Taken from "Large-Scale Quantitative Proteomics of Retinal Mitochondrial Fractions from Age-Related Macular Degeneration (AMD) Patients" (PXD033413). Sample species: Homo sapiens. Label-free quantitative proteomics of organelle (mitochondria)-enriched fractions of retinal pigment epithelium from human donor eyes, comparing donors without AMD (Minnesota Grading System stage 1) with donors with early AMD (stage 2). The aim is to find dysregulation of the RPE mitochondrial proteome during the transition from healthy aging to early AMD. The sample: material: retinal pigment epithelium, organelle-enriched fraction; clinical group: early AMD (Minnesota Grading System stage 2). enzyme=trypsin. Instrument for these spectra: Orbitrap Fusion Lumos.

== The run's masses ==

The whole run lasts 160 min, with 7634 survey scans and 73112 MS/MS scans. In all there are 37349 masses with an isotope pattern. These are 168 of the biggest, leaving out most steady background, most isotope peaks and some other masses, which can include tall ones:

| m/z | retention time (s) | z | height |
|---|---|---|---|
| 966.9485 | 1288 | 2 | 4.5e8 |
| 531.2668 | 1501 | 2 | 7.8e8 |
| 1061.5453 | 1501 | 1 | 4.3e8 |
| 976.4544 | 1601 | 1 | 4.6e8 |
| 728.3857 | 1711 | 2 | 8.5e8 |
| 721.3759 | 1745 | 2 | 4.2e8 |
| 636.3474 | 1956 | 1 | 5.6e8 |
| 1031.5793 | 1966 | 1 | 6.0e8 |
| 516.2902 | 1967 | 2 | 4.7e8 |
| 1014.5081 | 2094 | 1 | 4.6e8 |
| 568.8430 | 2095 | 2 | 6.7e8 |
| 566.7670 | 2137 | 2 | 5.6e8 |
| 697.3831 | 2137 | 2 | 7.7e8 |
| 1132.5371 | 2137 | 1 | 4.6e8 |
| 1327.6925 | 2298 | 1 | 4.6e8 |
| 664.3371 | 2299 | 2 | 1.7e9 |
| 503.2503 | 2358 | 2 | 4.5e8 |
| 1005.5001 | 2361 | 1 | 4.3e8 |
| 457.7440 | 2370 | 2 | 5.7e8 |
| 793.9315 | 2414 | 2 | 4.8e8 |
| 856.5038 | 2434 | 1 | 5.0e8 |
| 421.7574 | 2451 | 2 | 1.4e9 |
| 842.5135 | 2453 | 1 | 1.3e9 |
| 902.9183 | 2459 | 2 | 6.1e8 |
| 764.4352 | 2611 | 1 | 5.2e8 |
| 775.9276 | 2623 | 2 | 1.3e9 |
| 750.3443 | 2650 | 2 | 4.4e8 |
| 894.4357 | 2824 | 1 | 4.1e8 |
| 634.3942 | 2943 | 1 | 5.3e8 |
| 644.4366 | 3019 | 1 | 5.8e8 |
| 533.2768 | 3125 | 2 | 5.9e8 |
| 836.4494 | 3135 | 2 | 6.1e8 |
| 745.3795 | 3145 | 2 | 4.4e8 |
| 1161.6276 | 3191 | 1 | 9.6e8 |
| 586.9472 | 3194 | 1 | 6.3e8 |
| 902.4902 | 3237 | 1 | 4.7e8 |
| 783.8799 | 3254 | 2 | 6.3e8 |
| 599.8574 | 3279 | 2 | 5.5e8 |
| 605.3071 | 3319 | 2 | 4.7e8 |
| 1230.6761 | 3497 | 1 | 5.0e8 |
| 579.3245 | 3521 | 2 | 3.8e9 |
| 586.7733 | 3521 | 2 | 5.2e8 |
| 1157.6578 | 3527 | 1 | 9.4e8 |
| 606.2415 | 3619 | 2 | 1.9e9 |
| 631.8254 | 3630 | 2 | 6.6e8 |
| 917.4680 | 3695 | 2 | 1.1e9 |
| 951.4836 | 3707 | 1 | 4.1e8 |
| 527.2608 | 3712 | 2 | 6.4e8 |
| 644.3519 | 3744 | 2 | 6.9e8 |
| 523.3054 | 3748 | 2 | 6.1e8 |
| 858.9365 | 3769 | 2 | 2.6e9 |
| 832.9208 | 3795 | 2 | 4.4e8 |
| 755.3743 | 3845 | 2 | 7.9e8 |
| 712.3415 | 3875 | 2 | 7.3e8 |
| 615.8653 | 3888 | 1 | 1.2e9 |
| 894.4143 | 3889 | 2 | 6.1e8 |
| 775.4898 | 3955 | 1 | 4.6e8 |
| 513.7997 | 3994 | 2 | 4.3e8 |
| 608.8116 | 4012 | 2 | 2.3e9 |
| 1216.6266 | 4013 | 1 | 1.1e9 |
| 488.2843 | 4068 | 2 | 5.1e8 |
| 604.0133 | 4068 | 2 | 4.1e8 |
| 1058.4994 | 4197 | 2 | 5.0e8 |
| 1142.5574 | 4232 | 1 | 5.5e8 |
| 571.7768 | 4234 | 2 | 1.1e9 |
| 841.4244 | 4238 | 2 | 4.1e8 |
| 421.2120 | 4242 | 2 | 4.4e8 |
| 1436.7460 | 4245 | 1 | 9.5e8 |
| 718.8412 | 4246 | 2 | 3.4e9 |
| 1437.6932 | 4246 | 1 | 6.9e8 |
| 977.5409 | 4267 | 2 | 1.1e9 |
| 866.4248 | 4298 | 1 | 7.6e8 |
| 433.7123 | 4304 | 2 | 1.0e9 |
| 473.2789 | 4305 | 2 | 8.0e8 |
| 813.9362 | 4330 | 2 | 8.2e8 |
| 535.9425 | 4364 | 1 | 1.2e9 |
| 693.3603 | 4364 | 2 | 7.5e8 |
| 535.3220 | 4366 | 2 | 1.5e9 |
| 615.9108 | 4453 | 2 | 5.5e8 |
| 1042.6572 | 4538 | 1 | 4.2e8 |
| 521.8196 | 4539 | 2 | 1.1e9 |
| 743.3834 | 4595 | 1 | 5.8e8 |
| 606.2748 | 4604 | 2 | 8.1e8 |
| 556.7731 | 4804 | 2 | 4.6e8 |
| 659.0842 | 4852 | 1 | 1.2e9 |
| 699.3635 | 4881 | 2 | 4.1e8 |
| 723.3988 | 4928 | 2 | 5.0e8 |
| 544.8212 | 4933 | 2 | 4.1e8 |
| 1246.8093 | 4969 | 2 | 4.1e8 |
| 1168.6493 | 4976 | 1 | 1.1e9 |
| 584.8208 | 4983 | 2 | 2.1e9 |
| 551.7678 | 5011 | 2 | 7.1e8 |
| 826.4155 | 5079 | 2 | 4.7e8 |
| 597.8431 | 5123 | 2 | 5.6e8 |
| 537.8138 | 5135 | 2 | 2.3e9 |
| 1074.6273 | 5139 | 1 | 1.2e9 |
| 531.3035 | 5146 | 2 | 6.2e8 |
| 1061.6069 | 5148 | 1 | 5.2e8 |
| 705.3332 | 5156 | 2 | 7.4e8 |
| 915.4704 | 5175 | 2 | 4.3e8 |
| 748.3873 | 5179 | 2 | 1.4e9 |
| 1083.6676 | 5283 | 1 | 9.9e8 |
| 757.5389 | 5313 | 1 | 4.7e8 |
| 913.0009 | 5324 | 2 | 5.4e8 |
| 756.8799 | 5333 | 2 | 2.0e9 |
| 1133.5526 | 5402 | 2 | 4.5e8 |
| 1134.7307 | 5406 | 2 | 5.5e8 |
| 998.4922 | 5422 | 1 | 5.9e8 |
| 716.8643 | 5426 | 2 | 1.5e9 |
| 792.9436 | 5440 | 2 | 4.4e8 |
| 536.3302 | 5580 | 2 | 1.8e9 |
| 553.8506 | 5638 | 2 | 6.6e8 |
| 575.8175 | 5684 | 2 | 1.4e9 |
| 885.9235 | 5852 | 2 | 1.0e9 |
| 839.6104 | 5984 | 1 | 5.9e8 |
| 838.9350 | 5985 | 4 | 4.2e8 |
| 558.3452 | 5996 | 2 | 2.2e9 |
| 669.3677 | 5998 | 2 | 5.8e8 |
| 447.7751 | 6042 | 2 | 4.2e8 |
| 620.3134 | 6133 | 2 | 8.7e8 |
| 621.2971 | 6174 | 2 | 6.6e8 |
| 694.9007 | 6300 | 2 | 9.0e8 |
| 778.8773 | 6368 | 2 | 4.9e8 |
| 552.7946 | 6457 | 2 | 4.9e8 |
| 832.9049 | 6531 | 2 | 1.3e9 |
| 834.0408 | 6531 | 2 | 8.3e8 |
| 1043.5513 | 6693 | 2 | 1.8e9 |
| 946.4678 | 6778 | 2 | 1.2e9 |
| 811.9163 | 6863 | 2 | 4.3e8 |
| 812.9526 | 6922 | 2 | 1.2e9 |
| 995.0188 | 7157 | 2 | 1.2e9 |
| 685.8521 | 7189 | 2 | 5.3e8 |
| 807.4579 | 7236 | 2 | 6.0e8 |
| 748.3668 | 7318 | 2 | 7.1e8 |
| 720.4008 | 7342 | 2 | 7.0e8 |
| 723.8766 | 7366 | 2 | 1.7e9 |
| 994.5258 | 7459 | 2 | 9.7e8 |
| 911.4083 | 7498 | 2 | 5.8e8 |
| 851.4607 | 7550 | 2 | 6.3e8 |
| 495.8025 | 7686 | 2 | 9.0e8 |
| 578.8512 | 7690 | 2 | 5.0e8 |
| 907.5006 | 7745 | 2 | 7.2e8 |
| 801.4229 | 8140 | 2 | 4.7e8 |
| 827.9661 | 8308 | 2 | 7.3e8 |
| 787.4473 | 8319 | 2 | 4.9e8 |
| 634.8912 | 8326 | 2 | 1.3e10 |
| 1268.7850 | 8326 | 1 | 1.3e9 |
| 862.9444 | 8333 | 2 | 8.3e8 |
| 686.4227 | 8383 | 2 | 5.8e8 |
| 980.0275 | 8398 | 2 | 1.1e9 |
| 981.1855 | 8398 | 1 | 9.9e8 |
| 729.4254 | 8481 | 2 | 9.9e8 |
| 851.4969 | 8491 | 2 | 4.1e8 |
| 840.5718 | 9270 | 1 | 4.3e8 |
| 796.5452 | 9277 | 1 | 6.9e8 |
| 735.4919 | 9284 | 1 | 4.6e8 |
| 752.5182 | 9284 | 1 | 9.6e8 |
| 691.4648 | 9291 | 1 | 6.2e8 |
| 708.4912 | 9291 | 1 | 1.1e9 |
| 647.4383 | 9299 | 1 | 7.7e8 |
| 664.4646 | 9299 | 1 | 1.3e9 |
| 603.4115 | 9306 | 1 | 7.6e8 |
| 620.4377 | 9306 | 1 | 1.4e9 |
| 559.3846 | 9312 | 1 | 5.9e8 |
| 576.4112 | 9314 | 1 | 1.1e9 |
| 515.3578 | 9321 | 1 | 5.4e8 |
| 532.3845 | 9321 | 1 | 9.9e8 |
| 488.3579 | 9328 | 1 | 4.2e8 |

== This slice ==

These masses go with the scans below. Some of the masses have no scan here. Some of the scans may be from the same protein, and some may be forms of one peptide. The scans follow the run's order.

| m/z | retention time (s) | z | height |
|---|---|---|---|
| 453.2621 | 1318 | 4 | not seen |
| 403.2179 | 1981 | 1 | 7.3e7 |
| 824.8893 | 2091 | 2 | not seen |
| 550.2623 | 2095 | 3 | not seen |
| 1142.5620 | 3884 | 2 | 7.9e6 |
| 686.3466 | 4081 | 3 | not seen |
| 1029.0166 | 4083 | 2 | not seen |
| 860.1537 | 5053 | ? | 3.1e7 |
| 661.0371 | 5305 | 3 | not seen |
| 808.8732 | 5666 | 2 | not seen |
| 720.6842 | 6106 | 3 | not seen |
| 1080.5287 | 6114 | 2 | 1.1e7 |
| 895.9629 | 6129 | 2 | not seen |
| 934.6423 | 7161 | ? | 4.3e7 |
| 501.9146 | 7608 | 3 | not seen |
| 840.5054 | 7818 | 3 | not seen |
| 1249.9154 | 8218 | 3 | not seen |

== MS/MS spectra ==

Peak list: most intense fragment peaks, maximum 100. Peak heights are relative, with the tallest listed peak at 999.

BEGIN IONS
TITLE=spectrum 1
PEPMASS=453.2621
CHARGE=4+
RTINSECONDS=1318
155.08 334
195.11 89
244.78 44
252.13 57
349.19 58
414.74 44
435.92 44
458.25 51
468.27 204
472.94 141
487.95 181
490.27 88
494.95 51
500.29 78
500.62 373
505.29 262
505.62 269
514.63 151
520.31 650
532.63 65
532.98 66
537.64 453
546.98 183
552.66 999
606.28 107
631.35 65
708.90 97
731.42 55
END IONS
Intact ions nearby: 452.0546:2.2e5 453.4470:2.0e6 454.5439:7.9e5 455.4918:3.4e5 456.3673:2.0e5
Fragment matches: no ion series assigned
Top candidate: none found

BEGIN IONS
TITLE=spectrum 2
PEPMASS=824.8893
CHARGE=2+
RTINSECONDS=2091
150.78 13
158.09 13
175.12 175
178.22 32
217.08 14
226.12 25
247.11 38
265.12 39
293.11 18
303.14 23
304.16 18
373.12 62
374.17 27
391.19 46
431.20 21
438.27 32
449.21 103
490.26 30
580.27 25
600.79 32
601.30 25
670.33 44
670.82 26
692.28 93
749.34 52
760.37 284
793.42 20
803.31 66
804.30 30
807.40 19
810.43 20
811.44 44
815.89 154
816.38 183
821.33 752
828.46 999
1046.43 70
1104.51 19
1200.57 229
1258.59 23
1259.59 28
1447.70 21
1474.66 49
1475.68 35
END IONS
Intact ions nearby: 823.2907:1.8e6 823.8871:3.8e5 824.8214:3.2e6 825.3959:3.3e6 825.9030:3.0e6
Fragment matches: 175.12 = y1+, 304.16 = y2+, 391.19 = y3+, 490.26 = y4+, 828.46 = y7+, 1200.57 = y10+, 600.79 = y10++, 760.37 = y12++, 293.11 = b2+, 449.21 = b3+, 821.33 = b6+, 1046.43 = b8+, 580.27 = b9++, 1258.59 = b10+, 1474.66 = b12+, 158.09 = y1-NH3+, 374.17 = y3-NH3+, 811.44 = y7-NH3+, 670.33 = y11-NH3++, 431.20 = b3-H2O+, 803.31 = b6-H2O+, 804.30 = b6-NH3+, 265.12 = a2+, 815.89 = prec-H2O++, 816.38 = prec-NH3++, 217.08 = internal SE, 226.12 = internal PQ, 373.12 = internal PC(cam)D, 438.27 = internal PQLV, 1259.59 = b10+ 13C
Top candidate: EYRPC(cam)DPQLVSER
Match probability: 0.99
Other contenders: -
Protein: Spectrin beta chain, non-erythrocytic 2 (SPTBN2, O15020)

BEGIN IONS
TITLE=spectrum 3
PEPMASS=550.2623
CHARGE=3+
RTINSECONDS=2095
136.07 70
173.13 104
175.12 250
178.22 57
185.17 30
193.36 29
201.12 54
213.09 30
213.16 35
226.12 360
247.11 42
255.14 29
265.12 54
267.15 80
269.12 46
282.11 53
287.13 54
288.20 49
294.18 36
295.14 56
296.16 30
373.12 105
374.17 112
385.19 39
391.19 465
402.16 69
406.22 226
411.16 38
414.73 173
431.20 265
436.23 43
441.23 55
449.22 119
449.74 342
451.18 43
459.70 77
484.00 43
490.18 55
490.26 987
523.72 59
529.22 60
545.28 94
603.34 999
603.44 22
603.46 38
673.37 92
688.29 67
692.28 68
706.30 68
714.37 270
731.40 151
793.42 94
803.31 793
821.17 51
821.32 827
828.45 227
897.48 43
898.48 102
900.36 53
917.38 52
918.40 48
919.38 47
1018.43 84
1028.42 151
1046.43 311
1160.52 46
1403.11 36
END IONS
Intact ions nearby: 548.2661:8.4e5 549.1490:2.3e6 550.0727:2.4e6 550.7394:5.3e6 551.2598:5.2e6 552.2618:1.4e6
Same neutral mass as scan 2, at another charge and at about the same time. The peaks in common include scan 2's b3+, b6+, b8+, y1+, y3+, y4+ and y7+.
Fragment matches: 175.12 = y1+, 391.19 = y3+, 490.26 = y4+, 603.34 = y5+, 731.40 = y6+, 828.45 = y7+, 414.73 = y7++, 449.22 = b3+, 706.30 = b5+, 821.32 = b6+, 411.16 = b6++, 459.70 = b7++, 1046.43 = b8+, 523.72 = b8++, 287.13 = y2-NH3+, 374.17 = y3-NH3+, 714.37 = y6-NH3+, 406.22 = y7-NH3++, 431.20 = b3-H2O+, 688.29 = b5-H2O+, 803.31 = b6-H2O+, 402.16 = b6-H2O++, 900.36 = b7-H2O+, 451.18 = b7-NH3++, 1028.42 = b8-H2O+, 265.12 = a2+, 1018.43 = a8+, 185.17 = internal LV-CO, 213.09 = internal DP, 213.16 = internal LV, 226.12 = internal PQ, 373.12 = internal PC(cam)D, 529.22 = internal RPC(cam)D, 136.07 = imm. Y
Top candidate: EYRPC(cam)DPQLVSER
Match probability: 0.99
Other contenders: -
Protein: Spectrin beta chain, non-erythrocytic 2 (SPTBN2, O15020)

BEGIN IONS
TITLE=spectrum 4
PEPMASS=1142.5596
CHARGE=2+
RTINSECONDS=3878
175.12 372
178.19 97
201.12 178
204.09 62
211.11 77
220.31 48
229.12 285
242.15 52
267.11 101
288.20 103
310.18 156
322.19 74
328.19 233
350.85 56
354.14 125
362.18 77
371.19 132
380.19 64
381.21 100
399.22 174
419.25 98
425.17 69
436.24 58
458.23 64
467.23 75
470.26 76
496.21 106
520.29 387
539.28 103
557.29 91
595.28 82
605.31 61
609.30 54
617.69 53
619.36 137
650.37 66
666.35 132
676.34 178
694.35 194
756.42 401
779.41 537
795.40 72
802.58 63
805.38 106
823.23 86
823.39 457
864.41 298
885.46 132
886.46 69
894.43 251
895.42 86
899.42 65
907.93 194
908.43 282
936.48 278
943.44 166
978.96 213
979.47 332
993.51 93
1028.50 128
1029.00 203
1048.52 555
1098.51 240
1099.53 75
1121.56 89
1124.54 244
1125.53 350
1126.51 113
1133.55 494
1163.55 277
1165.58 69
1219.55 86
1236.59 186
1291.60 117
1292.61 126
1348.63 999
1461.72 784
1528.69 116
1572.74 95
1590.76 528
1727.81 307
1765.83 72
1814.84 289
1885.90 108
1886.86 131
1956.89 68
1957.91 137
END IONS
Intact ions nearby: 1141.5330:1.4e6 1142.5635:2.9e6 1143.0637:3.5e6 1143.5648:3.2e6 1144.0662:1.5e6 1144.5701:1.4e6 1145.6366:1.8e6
Fragment matches: 175.12 = y1+, 288.20 = y2+, 419.25 = y3+, 520.29 = y4+, 619.36 = y5+, 756.42 = y6+, 885.46 = y7+, 1048.52 = y8+, 1163.55 = y9+, 1291.60 = y10+, 1348.63 = y11+, 1461.72 = y12+, 1590.76 = y13+, 1727.81 = y14+, 864.41 = y14++, 1814.84 = y15+, 907.93 = y15++, 1885.90 = y16+, 943.44 = y16++, 978.96 = y17++, 1028.50 = y18++, 229.12 = b2+, 328.19 = b3+, 399.22 = b4+, 470.26 = b5+, 557.29 = b6+, 694.35 = b7+, 823.39 = b8+, 936.48 = b9+, 993.51 = b10+, 1121.56 = b11+, 1236.59 = b12+, 1528.69 = b14+, 1572.74 = y13-H2O+, 899.42 = y15-NH3++, 211.11 = b2-H2O+, 310.18 = b3-H2O+, 381.21 = b4-H2O+, 539.28 = b6-H2O+, 676.34 = b7-H2O+, 805.38 = b8-H2O+, 1219.55 = b12-NH3+, 201.12 = a2+, 666.35 = a7+, 795.40 = a8+, 1133.55 = prec-H2O++, 267.11 = internal HE, 354.14 = internal SHE, 362.18 = internal HEL-H2O, 380.19 = internal HEL, 467.23 = internal SHEL, 908.43 = y15++ 13C, 979.47 = y17++ 13C, 1029.00 = y18++ 13C, 1292.61 = y10+ 13C
Top candidate: EVVAASHELGQDYEHVTMLR
Match probability: 0.90
Other contenders: -
Protein: Spectrin beta chain, non-erythrocytic 2 (SPTBN2, O15020)

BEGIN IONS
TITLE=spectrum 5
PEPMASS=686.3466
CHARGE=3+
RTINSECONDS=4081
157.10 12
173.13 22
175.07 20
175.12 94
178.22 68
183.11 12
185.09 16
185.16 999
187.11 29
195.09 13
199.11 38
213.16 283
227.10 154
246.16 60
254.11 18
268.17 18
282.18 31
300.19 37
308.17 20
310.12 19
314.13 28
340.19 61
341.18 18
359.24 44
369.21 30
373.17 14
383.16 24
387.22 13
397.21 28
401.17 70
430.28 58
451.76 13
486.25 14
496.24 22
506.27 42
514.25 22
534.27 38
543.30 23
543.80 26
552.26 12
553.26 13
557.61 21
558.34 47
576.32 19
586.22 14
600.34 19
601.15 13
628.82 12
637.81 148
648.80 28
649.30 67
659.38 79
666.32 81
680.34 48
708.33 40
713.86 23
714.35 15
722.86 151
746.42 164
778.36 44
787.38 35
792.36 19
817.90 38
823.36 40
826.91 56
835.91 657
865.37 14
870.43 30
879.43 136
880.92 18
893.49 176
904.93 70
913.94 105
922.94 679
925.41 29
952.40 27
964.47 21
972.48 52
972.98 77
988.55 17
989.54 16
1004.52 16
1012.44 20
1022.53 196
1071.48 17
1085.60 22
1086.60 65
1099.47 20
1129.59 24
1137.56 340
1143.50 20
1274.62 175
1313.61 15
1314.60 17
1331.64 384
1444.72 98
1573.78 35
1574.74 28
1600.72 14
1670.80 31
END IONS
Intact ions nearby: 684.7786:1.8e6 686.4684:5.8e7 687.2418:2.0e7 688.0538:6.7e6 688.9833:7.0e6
Fragment matches: 175.12 = y1+, 246.16 = y2+, 359.24 = y3+, 430.28 = y4+, 558.34 = y5+, 659.38 = y6+, 746.42 = y7+, 893.49 = y8+, 1022.53 = y9+, 1137.56 = y10+, 1274.62 = y11+, 637.81 = y11++, 1331.64 = y12+, 666.32 = y12++, 1444.72 = y13+, 722.86 = y13++, 1573.78 = y14+, 787.38 = y14++, 835.91 = y15++, 879.43 = y16++, 922.94 = y17++, 972.48 = y18++, 213.16 = b2+, 300.19 = b3+, 387.22 = b4+, 1004.52 = y9-H2O+, 1313.61 = y12-H2O+, 1314.60 = y12-NH3+, 713.86 = y13-H2O++, 714.35 = y13-NH3++, 826.91 = y15-H2O++, 870.43 = y16-H2O++, 913.94 = y17-H2O++, 282.18 = b3-H2O+, 369.21 = b4-H2O+, 185.16 = a2+, 157.10 = internal SP-CO, 175.07 = internal SS, 185.09 = internal SP, 187.11 = internal VS, 195.09 = internal GH, 199.11 = internal PE-CO, 227.10 = internal PE, 308.17 = internal LGH, 310.12 = internal GHD, 314.13 = internal SPE, 340.19 = internal PEL, 397.21 = internal PELG, 401.17 = internal SSPE, 649.30 = internal PELGHD, 972.98 = y18++ 13C
Top candidate: LVSSPELGHDEFSTQALAR
Match probability: 0.99
Other contenders: -
Protein: Spectrin beta chain, non-erythrocytic 2 (SPTBN2, O15020)

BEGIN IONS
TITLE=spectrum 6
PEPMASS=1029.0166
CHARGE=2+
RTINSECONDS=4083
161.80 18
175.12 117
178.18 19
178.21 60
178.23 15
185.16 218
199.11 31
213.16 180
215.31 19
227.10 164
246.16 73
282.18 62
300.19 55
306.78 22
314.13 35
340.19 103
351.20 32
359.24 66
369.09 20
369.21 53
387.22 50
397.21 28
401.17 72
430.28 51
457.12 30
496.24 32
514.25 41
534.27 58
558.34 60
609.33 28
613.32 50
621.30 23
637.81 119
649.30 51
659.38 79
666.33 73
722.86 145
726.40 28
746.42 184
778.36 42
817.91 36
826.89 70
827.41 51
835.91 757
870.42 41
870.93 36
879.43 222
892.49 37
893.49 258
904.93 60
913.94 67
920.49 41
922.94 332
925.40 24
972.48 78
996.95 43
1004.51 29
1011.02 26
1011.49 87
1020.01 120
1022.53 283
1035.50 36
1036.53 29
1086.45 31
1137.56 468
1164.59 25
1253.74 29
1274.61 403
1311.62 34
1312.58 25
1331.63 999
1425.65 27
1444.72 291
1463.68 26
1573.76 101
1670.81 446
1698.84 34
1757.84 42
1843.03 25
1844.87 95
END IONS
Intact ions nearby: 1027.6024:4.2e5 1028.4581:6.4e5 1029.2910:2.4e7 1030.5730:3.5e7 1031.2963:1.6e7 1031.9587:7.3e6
The same neutral mass as scan 5, in a different charge state and at about the same time. The peaks in common include that scan's y12++, y13+, y13++, y14+, y15++, y16++, y17++ and y18++.
Fragment matches: 175.12 = y1+, 246.16 = y2+, 359.24 = y3+, 430.28 = y4+, 558.34 = y5+, 659.38 = y6+, 746.42 = y7+, 893.49 = y8+, 1022.53 = y9+, 1137.56 = y10+, 1274.61 = y11+, 637.81 = y11++, 1331.63 = y12+, 666.33 = y12++, 1444.72 = y13+, 722.86 = y13++, 1573.76 = y14+, 1670.81 = y15+, 835.91 = y15++, 1757.84 = y16+, 879.43 = y16++, 1844.87 = y17+, 922.94 = y17++, 972.48 = y18++, 213.16 = b2+, 300.19 = b3+, 387.22 = b4+, 613.32 = b6+, 920.49 = b9+, 1311.62 = b12+, 1004.51 = y9-H2O+, 870.42 = y16-H2O++, 913.94 = y17-H2O++, 282.18 = b3-H2O+, 369.21 = b4-H2O+, 185.16 = a2+, 892.49 = a9+, 1020.01 = prec-H2O++, 199.11 = internal PE-CO, 227.10 = internal PE, 314.13 = internal SPE, 340.19 = internal PEL, 397.21 = internal PELG, 401.17 = internal SSPE, 534.27 = internal PELGH, 649.30 = internal PELGHD
Top candidate: LVSSPELGHDEFSTQALAR
Match probability: 0.99
Other contenders: -
Protein: Spectrin beta chain, non-erythrocytic 2 (SPTBN2, O15020)

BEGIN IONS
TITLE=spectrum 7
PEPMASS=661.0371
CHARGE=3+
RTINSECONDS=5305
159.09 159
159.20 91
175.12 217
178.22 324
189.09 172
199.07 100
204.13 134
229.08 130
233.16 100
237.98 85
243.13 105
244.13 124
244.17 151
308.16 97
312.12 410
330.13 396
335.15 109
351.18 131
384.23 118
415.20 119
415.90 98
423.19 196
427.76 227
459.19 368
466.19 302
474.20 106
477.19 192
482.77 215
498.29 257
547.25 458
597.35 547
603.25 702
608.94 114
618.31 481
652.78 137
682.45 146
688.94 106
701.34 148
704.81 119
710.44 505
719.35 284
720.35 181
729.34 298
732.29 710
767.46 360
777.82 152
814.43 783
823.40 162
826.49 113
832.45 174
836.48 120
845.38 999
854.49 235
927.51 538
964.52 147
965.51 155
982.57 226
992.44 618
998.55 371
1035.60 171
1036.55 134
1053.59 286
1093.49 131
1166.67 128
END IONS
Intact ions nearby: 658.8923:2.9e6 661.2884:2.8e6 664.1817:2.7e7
Fragment matches: 175.12 = y1+, 1053.59 = y9+, 1166.67 = y10+, 701.34 = b7+, 351.18 = b7++, 814.43 = b8+, 927.51 = b9+, 1036.55 = y9-NH3+
Top candidate: TVREASGLLSLTSTLYLR selected as M+1
Match probability: 0.35
Other contenders: -
Protein: Basal cell adhesion molecule (BCAM, P50895), if the peptide is right

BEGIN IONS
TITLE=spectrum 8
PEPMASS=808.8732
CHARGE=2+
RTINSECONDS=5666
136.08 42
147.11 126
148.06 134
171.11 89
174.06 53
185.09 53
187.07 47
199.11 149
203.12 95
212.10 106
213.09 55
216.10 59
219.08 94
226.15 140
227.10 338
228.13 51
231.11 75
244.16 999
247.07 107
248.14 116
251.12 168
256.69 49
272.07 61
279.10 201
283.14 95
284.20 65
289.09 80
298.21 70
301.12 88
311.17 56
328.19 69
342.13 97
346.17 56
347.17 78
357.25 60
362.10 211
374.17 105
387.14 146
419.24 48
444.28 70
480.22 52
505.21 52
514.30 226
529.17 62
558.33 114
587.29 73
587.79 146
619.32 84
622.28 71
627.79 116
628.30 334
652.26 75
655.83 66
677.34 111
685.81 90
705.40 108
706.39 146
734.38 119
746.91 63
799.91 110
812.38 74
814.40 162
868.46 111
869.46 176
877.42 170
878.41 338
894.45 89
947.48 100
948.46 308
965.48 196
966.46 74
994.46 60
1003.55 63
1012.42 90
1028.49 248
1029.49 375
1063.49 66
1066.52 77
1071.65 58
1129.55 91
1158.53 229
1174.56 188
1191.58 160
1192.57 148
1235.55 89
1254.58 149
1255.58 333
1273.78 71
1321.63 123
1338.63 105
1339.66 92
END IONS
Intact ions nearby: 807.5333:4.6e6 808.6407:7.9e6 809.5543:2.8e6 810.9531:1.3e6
Fragment matches: 148.06 = y1+, 279.10 = y2+, 652.26 = y5+, 347.17 = b3+, 894.45 = b8+, 965.48 = b9+, 1191.58 = b11+, 677.34 = b6-NH3+, 877.42 = b8-NH3+, 948.46 = b9-NH3+, 1174.56 = b11-NH3+, 587.29 = b11-H2O++, 1321.63 = b12-NH3+, 248.14 = a2+, 374.17 = internal PEF, 419.24 = internal APIH, 505.21 = internal PEFM, 619.32 = internal PIHAEA
Top candidate: QFAPIHAEAPEFME
Match probability: 0.85
Other contenders: -
Protein: ATP synthase F(1) complex subunit beta, mitochondrial (ATP5F1B, P06576)

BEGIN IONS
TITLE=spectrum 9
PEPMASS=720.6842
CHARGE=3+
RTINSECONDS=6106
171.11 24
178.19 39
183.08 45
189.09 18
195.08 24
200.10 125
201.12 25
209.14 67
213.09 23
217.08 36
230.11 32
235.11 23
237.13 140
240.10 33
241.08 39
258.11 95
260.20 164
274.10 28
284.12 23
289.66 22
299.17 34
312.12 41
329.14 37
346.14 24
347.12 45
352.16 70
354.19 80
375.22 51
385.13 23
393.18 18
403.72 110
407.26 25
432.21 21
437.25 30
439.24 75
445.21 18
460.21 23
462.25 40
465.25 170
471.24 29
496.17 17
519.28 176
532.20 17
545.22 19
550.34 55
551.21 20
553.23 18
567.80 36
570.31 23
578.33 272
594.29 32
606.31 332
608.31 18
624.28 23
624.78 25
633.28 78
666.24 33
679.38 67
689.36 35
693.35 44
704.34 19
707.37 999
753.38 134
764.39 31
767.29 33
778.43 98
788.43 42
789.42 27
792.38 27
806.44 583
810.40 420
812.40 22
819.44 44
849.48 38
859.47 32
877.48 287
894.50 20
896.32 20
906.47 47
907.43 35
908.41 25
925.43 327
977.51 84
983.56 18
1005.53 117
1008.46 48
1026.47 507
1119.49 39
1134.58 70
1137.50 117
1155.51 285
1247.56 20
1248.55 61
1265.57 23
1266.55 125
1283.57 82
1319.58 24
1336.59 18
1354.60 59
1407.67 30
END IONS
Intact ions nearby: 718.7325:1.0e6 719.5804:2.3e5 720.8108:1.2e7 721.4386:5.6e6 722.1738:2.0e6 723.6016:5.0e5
Fragment matches: 260.20 = y2+, 375.22 = y3+, 462.25 = y4+, 519.28 = y5+, 606.31 = y6+, 753.38 = y7+, 810.40 = y8+, 925.43 = y9+, 1026.47 = y10+, 1155.51 = y11+, 1283.57 = y12+, 1354.60 = y13+, 237.13 = b2+, 352.16 = b3+, 465.25 = b4+, 578.33 = b5+, 289.66 = b5++, 707.37 = b6+, 354.19 = b6++, 806.44 = b7+, 403.72 = b7++, 877.48 = b8+, 439.24 = b8++, 1005.53 = b9+, 1134.58 = b10+, 567.80 = b10++, 1407.67 = b13+, 704.34 = b13++, 1008.46 = y10-H2O+, 1137.50 = y11-H2O+, 1265.57 = y12-H2O+, 1266.55 = y12-NH3+, 633.28 = y12-H2O++, 1336.59 = y13-H2O+, 689.36 = b6-H2O+, 788.43 = b7-H2O+, 859.47 = b8-H2O+, 209.14 = a2+, 437.25 = a4+, 550.34 = a5+, 679.38 = a6+, 849.48 = a8+, 171.11 = internal VA, 189.09 = internal TD-CO, 200.10 = internal AQ, 217.08 = internal TD, 230.11 = internal QE-CO, 235.11 = internal FS, 240.10 = internal QE-H2O, 258.11 = internal QE, 274.10 = internal TDG, 299.17 = internal VAQ, 329.14 = internal AQE, 347.12 = internal SGSD, 471.24 = internal DLLE
Top candidate: HVDLLEVAQETDGFSGSDLK
Match probability: 0.99
Other contenders: -
Protein: Outer mitochondrial transmembrane helix translocase (ATAD1, Q8NBU5)

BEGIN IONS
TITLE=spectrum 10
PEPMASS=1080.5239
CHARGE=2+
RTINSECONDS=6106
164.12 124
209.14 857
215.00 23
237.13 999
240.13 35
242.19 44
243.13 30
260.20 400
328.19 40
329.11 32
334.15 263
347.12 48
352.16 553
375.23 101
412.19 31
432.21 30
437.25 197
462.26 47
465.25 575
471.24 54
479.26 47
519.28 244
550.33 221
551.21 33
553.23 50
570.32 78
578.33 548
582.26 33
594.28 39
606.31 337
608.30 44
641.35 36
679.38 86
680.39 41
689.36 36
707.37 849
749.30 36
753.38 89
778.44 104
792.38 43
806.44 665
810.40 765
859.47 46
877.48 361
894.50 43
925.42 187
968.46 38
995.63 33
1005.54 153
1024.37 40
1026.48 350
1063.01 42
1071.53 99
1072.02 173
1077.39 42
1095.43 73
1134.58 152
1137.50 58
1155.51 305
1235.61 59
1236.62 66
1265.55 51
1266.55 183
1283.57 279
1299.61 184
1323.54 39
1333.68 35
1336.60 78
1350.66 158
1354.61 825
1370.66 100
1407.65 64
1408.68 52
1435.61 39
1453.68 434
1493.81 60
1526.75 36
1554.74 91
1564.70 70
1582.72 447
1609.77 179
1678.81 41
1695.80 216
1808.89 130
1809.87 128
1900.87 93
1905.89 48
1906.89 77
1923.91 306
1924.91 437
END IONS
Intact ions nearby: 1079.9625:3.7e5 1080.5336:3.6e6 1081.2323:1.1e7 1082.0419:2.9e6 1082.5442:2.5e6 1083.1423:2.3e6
The same neutral mass as scan 9, at another charge and at about the same time. Shared peaks include that scan's y6+, y7+, y8+, y9+, y10+, y11+, y12+ and y13+.
Fragment matches: 260.20 = y2+, 375.23 = y3+, 462.26 = y4+, 519.28 = y5+, 606.31 = y6+, 753.38 = y7+, 810.40 = y8+, 925.42 = y9+, 1026.48 = y10+, 1155.51 = y11+, 1283.57 = y12+, 1354.61 = y13+, 1453.68 = y14+, 1582.72 = y15+, 1695.80 = y16+, 1808.89 = y17+, 1923.91 = y18+, 237.13 = b2+, 352.16 = b3+, 465.25 = b4+, 578.33 = b5+, 707.37 = b6+, 806.44 = b7+, 877.48 = b8+, 1005.54 = b9+, 1134.58 = b10+, 1235.61 = b11+, 1350.66 = b12+, 1554.74 = b14+, 1900.87 = b18+, 242.19 = y2-H2O+, 792.38 = y8-H2O+, 1137.50 = y11-H2O+, 1266.55 = y12-NH3+, 1336.60 = y13-H2O+, 1564.70 = y15-H2O+, 1905.89 = y18-H2O+, 1906.89 = y18-NH3+, 334.15 = b3-H2O+, 689.36 = b6-H2O+, 859.47 = b8-H2O+, 209.14 = a2+, 437.25 = a4+, 550.33 = a5+, 679.38 = a6+, 1526.75 = a14+, 1071.53 = prec-H2O++, 1072.02 = prec-NH3++, 243.13 = internal LE, 328.19 = internal VDL, 347.12 = internal SGSD, 471.24 = internal DLLE, 1236.62 = b11+ 13C, 1924.91 = y18+ 13C
Top candidate: HVDLLEVAQETDGFSGSDLK
Match probability: 0.99
Other contenders: -
Protein: Outer mitochondrial transmembrane helix translocase (ATAD1, Q8NBU5)

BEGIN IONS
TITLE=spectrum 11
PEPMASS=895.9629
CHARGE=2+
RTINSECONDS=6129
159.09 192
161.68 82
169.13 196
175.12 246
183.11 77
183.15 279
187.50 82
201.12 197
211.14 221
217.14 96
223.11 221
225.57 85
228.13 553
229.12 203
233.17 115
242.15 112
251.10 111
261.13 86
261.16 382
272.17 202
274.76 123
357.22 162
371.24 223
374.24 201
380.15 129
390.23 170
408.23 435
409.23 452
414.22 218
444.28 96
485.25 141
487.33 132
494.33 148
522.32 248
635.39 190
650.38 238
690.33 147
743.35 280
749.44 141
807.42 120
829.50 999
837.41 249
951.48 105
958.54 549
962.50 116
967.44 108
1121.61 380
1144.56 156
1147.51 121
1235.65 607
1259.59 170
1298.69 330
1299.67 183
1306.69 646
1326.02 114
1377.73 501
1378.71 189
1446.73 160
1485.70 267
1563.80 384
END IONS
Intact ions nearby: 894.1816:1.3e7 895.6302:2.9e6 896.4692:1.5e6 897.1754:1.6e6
Fragment matches: 175.12 = y1+, 272.17 = y2+, 371.24 = y3+, 829.50 = y7+, 958.54 = y8+, 1121.61 = y9+, 1235.65 = y10+, 1306.69 = y11+, 1377.73 = y12+, 1563.80 = y13+, 228.13 = b2+, 414.22 = b3+, 485.25 = b4+, 159.09 = imm. W
Top candidate: VQWAANYEPYVVVPR
Match probability: 0.99
Other contenders: -
Protein: Xylosyl- and glucuronyltransferase LARGE2 (LARGE2, Q8N3Y3)

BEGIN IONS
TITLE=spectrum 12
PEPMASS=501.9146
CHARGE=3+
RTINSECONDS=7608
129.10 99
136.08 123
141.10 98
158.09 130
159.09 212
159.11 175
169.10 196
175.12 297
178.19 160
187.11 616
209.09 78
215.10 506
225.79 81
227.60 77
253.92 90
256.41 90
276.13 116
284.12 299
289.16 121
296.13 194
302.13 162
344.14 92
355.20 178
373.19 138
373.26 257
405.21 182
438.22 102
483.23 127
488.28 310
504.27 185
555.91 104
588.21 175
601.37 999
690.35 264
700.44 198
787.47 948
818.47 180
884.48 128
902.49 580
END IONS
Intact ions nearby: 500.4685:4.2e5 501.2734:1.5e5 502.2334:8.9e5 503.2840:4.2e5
Fragment matches: 175.12 = y1+, 405.21 = y3+, 504.27 = y4+, 690.35 = y5+, 215.10 = b2+, 344.14 = b3+, 588.21 = b5+, 158.09 = y1-NH3+, 187.11 = a2+, 159.09 = imm. W
Top candidate: DVEDEILWVTER
Match probability: 0.99
Other contenders: -
Protein: Spectrin beta chain, non-erythrocytic 2 (SPTBN2, O15020)

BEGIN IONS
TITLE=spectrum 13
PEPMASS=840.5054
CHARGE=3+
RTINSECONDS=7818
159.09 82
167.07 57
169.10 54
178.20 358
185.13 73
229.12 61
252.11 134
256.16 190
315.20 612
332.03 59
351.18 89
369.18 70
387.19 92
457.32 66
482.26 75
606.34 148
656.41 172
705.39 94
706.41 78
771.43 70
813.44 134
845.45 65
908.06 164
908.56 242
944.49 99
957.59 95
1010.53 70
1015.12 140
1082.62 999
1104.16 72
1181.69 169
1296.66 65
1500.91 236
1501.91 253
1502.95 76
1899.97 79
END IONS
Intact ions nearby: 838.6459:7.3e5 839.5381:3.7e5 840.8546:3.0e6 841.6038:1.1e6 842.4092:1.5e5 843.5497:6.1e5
Fragment matches: 315.20 = y3+, 908.06 = y17++, 957.59 = y18++, 185.13 = b2+, 256.16 = b3+, 606.34 = b6+, 1500.91 = y14-NH3+, 351.18 = internal VHN, 908.56 = y17++ 13C, 1501.91 = y14-NH3+ 13C
Top candidate: IAAVHNVPLSVLIRPLPSVLDPAK
Match probability: 0.60
Other contenders: -
Protein: Sulfiredoxin-1 (SRXN1, Q9BYN0), if the peptide is right

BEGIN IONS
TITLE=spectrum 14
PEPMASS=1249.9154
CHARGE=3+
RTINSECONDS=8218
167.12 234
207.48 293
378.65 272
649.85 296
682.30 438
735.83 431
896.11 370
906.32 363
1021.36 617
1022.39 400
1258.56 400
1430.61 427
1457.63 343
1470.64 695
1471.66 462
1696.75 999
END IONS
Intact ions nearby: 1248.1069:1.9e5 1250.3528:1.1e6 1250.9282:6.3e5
Fragment matches: 1258.56 = y12+, 1470.64 = y14+, 735.83 = y14++, 1696.75 = y16+, 1021.36 = b10+, 1430.61 = b15+
Top candidate: LDC(cam)GASC(cam)AADPGAALPAVLLGAPEPDSGPGPTQGSWER
Match probability: 0.60
Other contenders: -
Protein: Prolyl 3-hydroxylase 3 (P3H3, Q8IVL6), if the peptide is right

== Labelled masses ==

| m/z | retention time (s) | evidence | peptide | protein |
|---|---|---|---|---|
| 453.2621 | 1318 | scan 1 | unlabelled | - |
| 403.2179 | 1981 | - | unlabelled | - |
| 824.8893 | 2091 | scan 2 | EYRPC(cam)DPQLVSER | SPTBN2 |
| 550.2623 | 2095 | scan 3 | EYRPC(cam)DPQLVSER | SPTBN2 |
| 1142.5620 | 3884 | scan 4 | EVVAASHELGQDYEHVTMLR | SPTBN2 |
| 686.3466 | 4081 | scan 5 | LVSSPELGHDEFSTQALAR | SPTBN2 |
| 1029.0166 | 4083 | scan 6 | LVSSPELGHDEFSTQALAR | SPTBN2 |
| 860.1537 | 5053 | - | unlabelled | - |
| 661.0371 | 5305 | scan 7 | TVREASGLLSLTSTLYLR selected as M+1 (only a guess) | BCAM, if the peptide is right |
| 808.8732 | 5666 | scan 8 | QFAPIHAEAPEFME | ATP5F1B |
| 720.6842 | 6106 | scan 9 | HVDLLEVAQETDGFSGSDLK | ATAD1 |
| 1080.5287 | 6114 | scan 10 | HVDLLEVAQETDGFSGSDLK | ATAD1 |
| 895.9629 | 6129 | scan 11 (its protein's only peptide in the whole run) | VQWAANYEPYVVVPR | LARGE2 (rests on one peptide) |
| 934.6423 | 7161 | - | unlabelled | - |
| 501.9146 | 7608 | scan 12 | DVEDEILWVTER | SPTBN2 |
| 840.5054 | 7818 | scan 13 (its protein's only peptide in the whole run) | IAAVHNVPLSVLIRPLPSVLDPAK (uncertain) | SRXN1, if the peptide is right (rests on one peptide) |
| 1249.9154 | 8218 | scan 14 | LDC(cam)GASC(cam)AADPGAALPAVLLGAPEPDSGPGPTQGSWER (uncertain) | P3H3, if the peptide is right |

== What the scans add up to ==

- Scans 2, 3, 4, 5, 6 and 12: 4 peptides of Spectrin beta chain, non-erythrocytic 2 (SPTBN2, O15020). These scans cover residues 603-615, 769-787, 1496-1507 and 1714-1733 of its 2390 residues.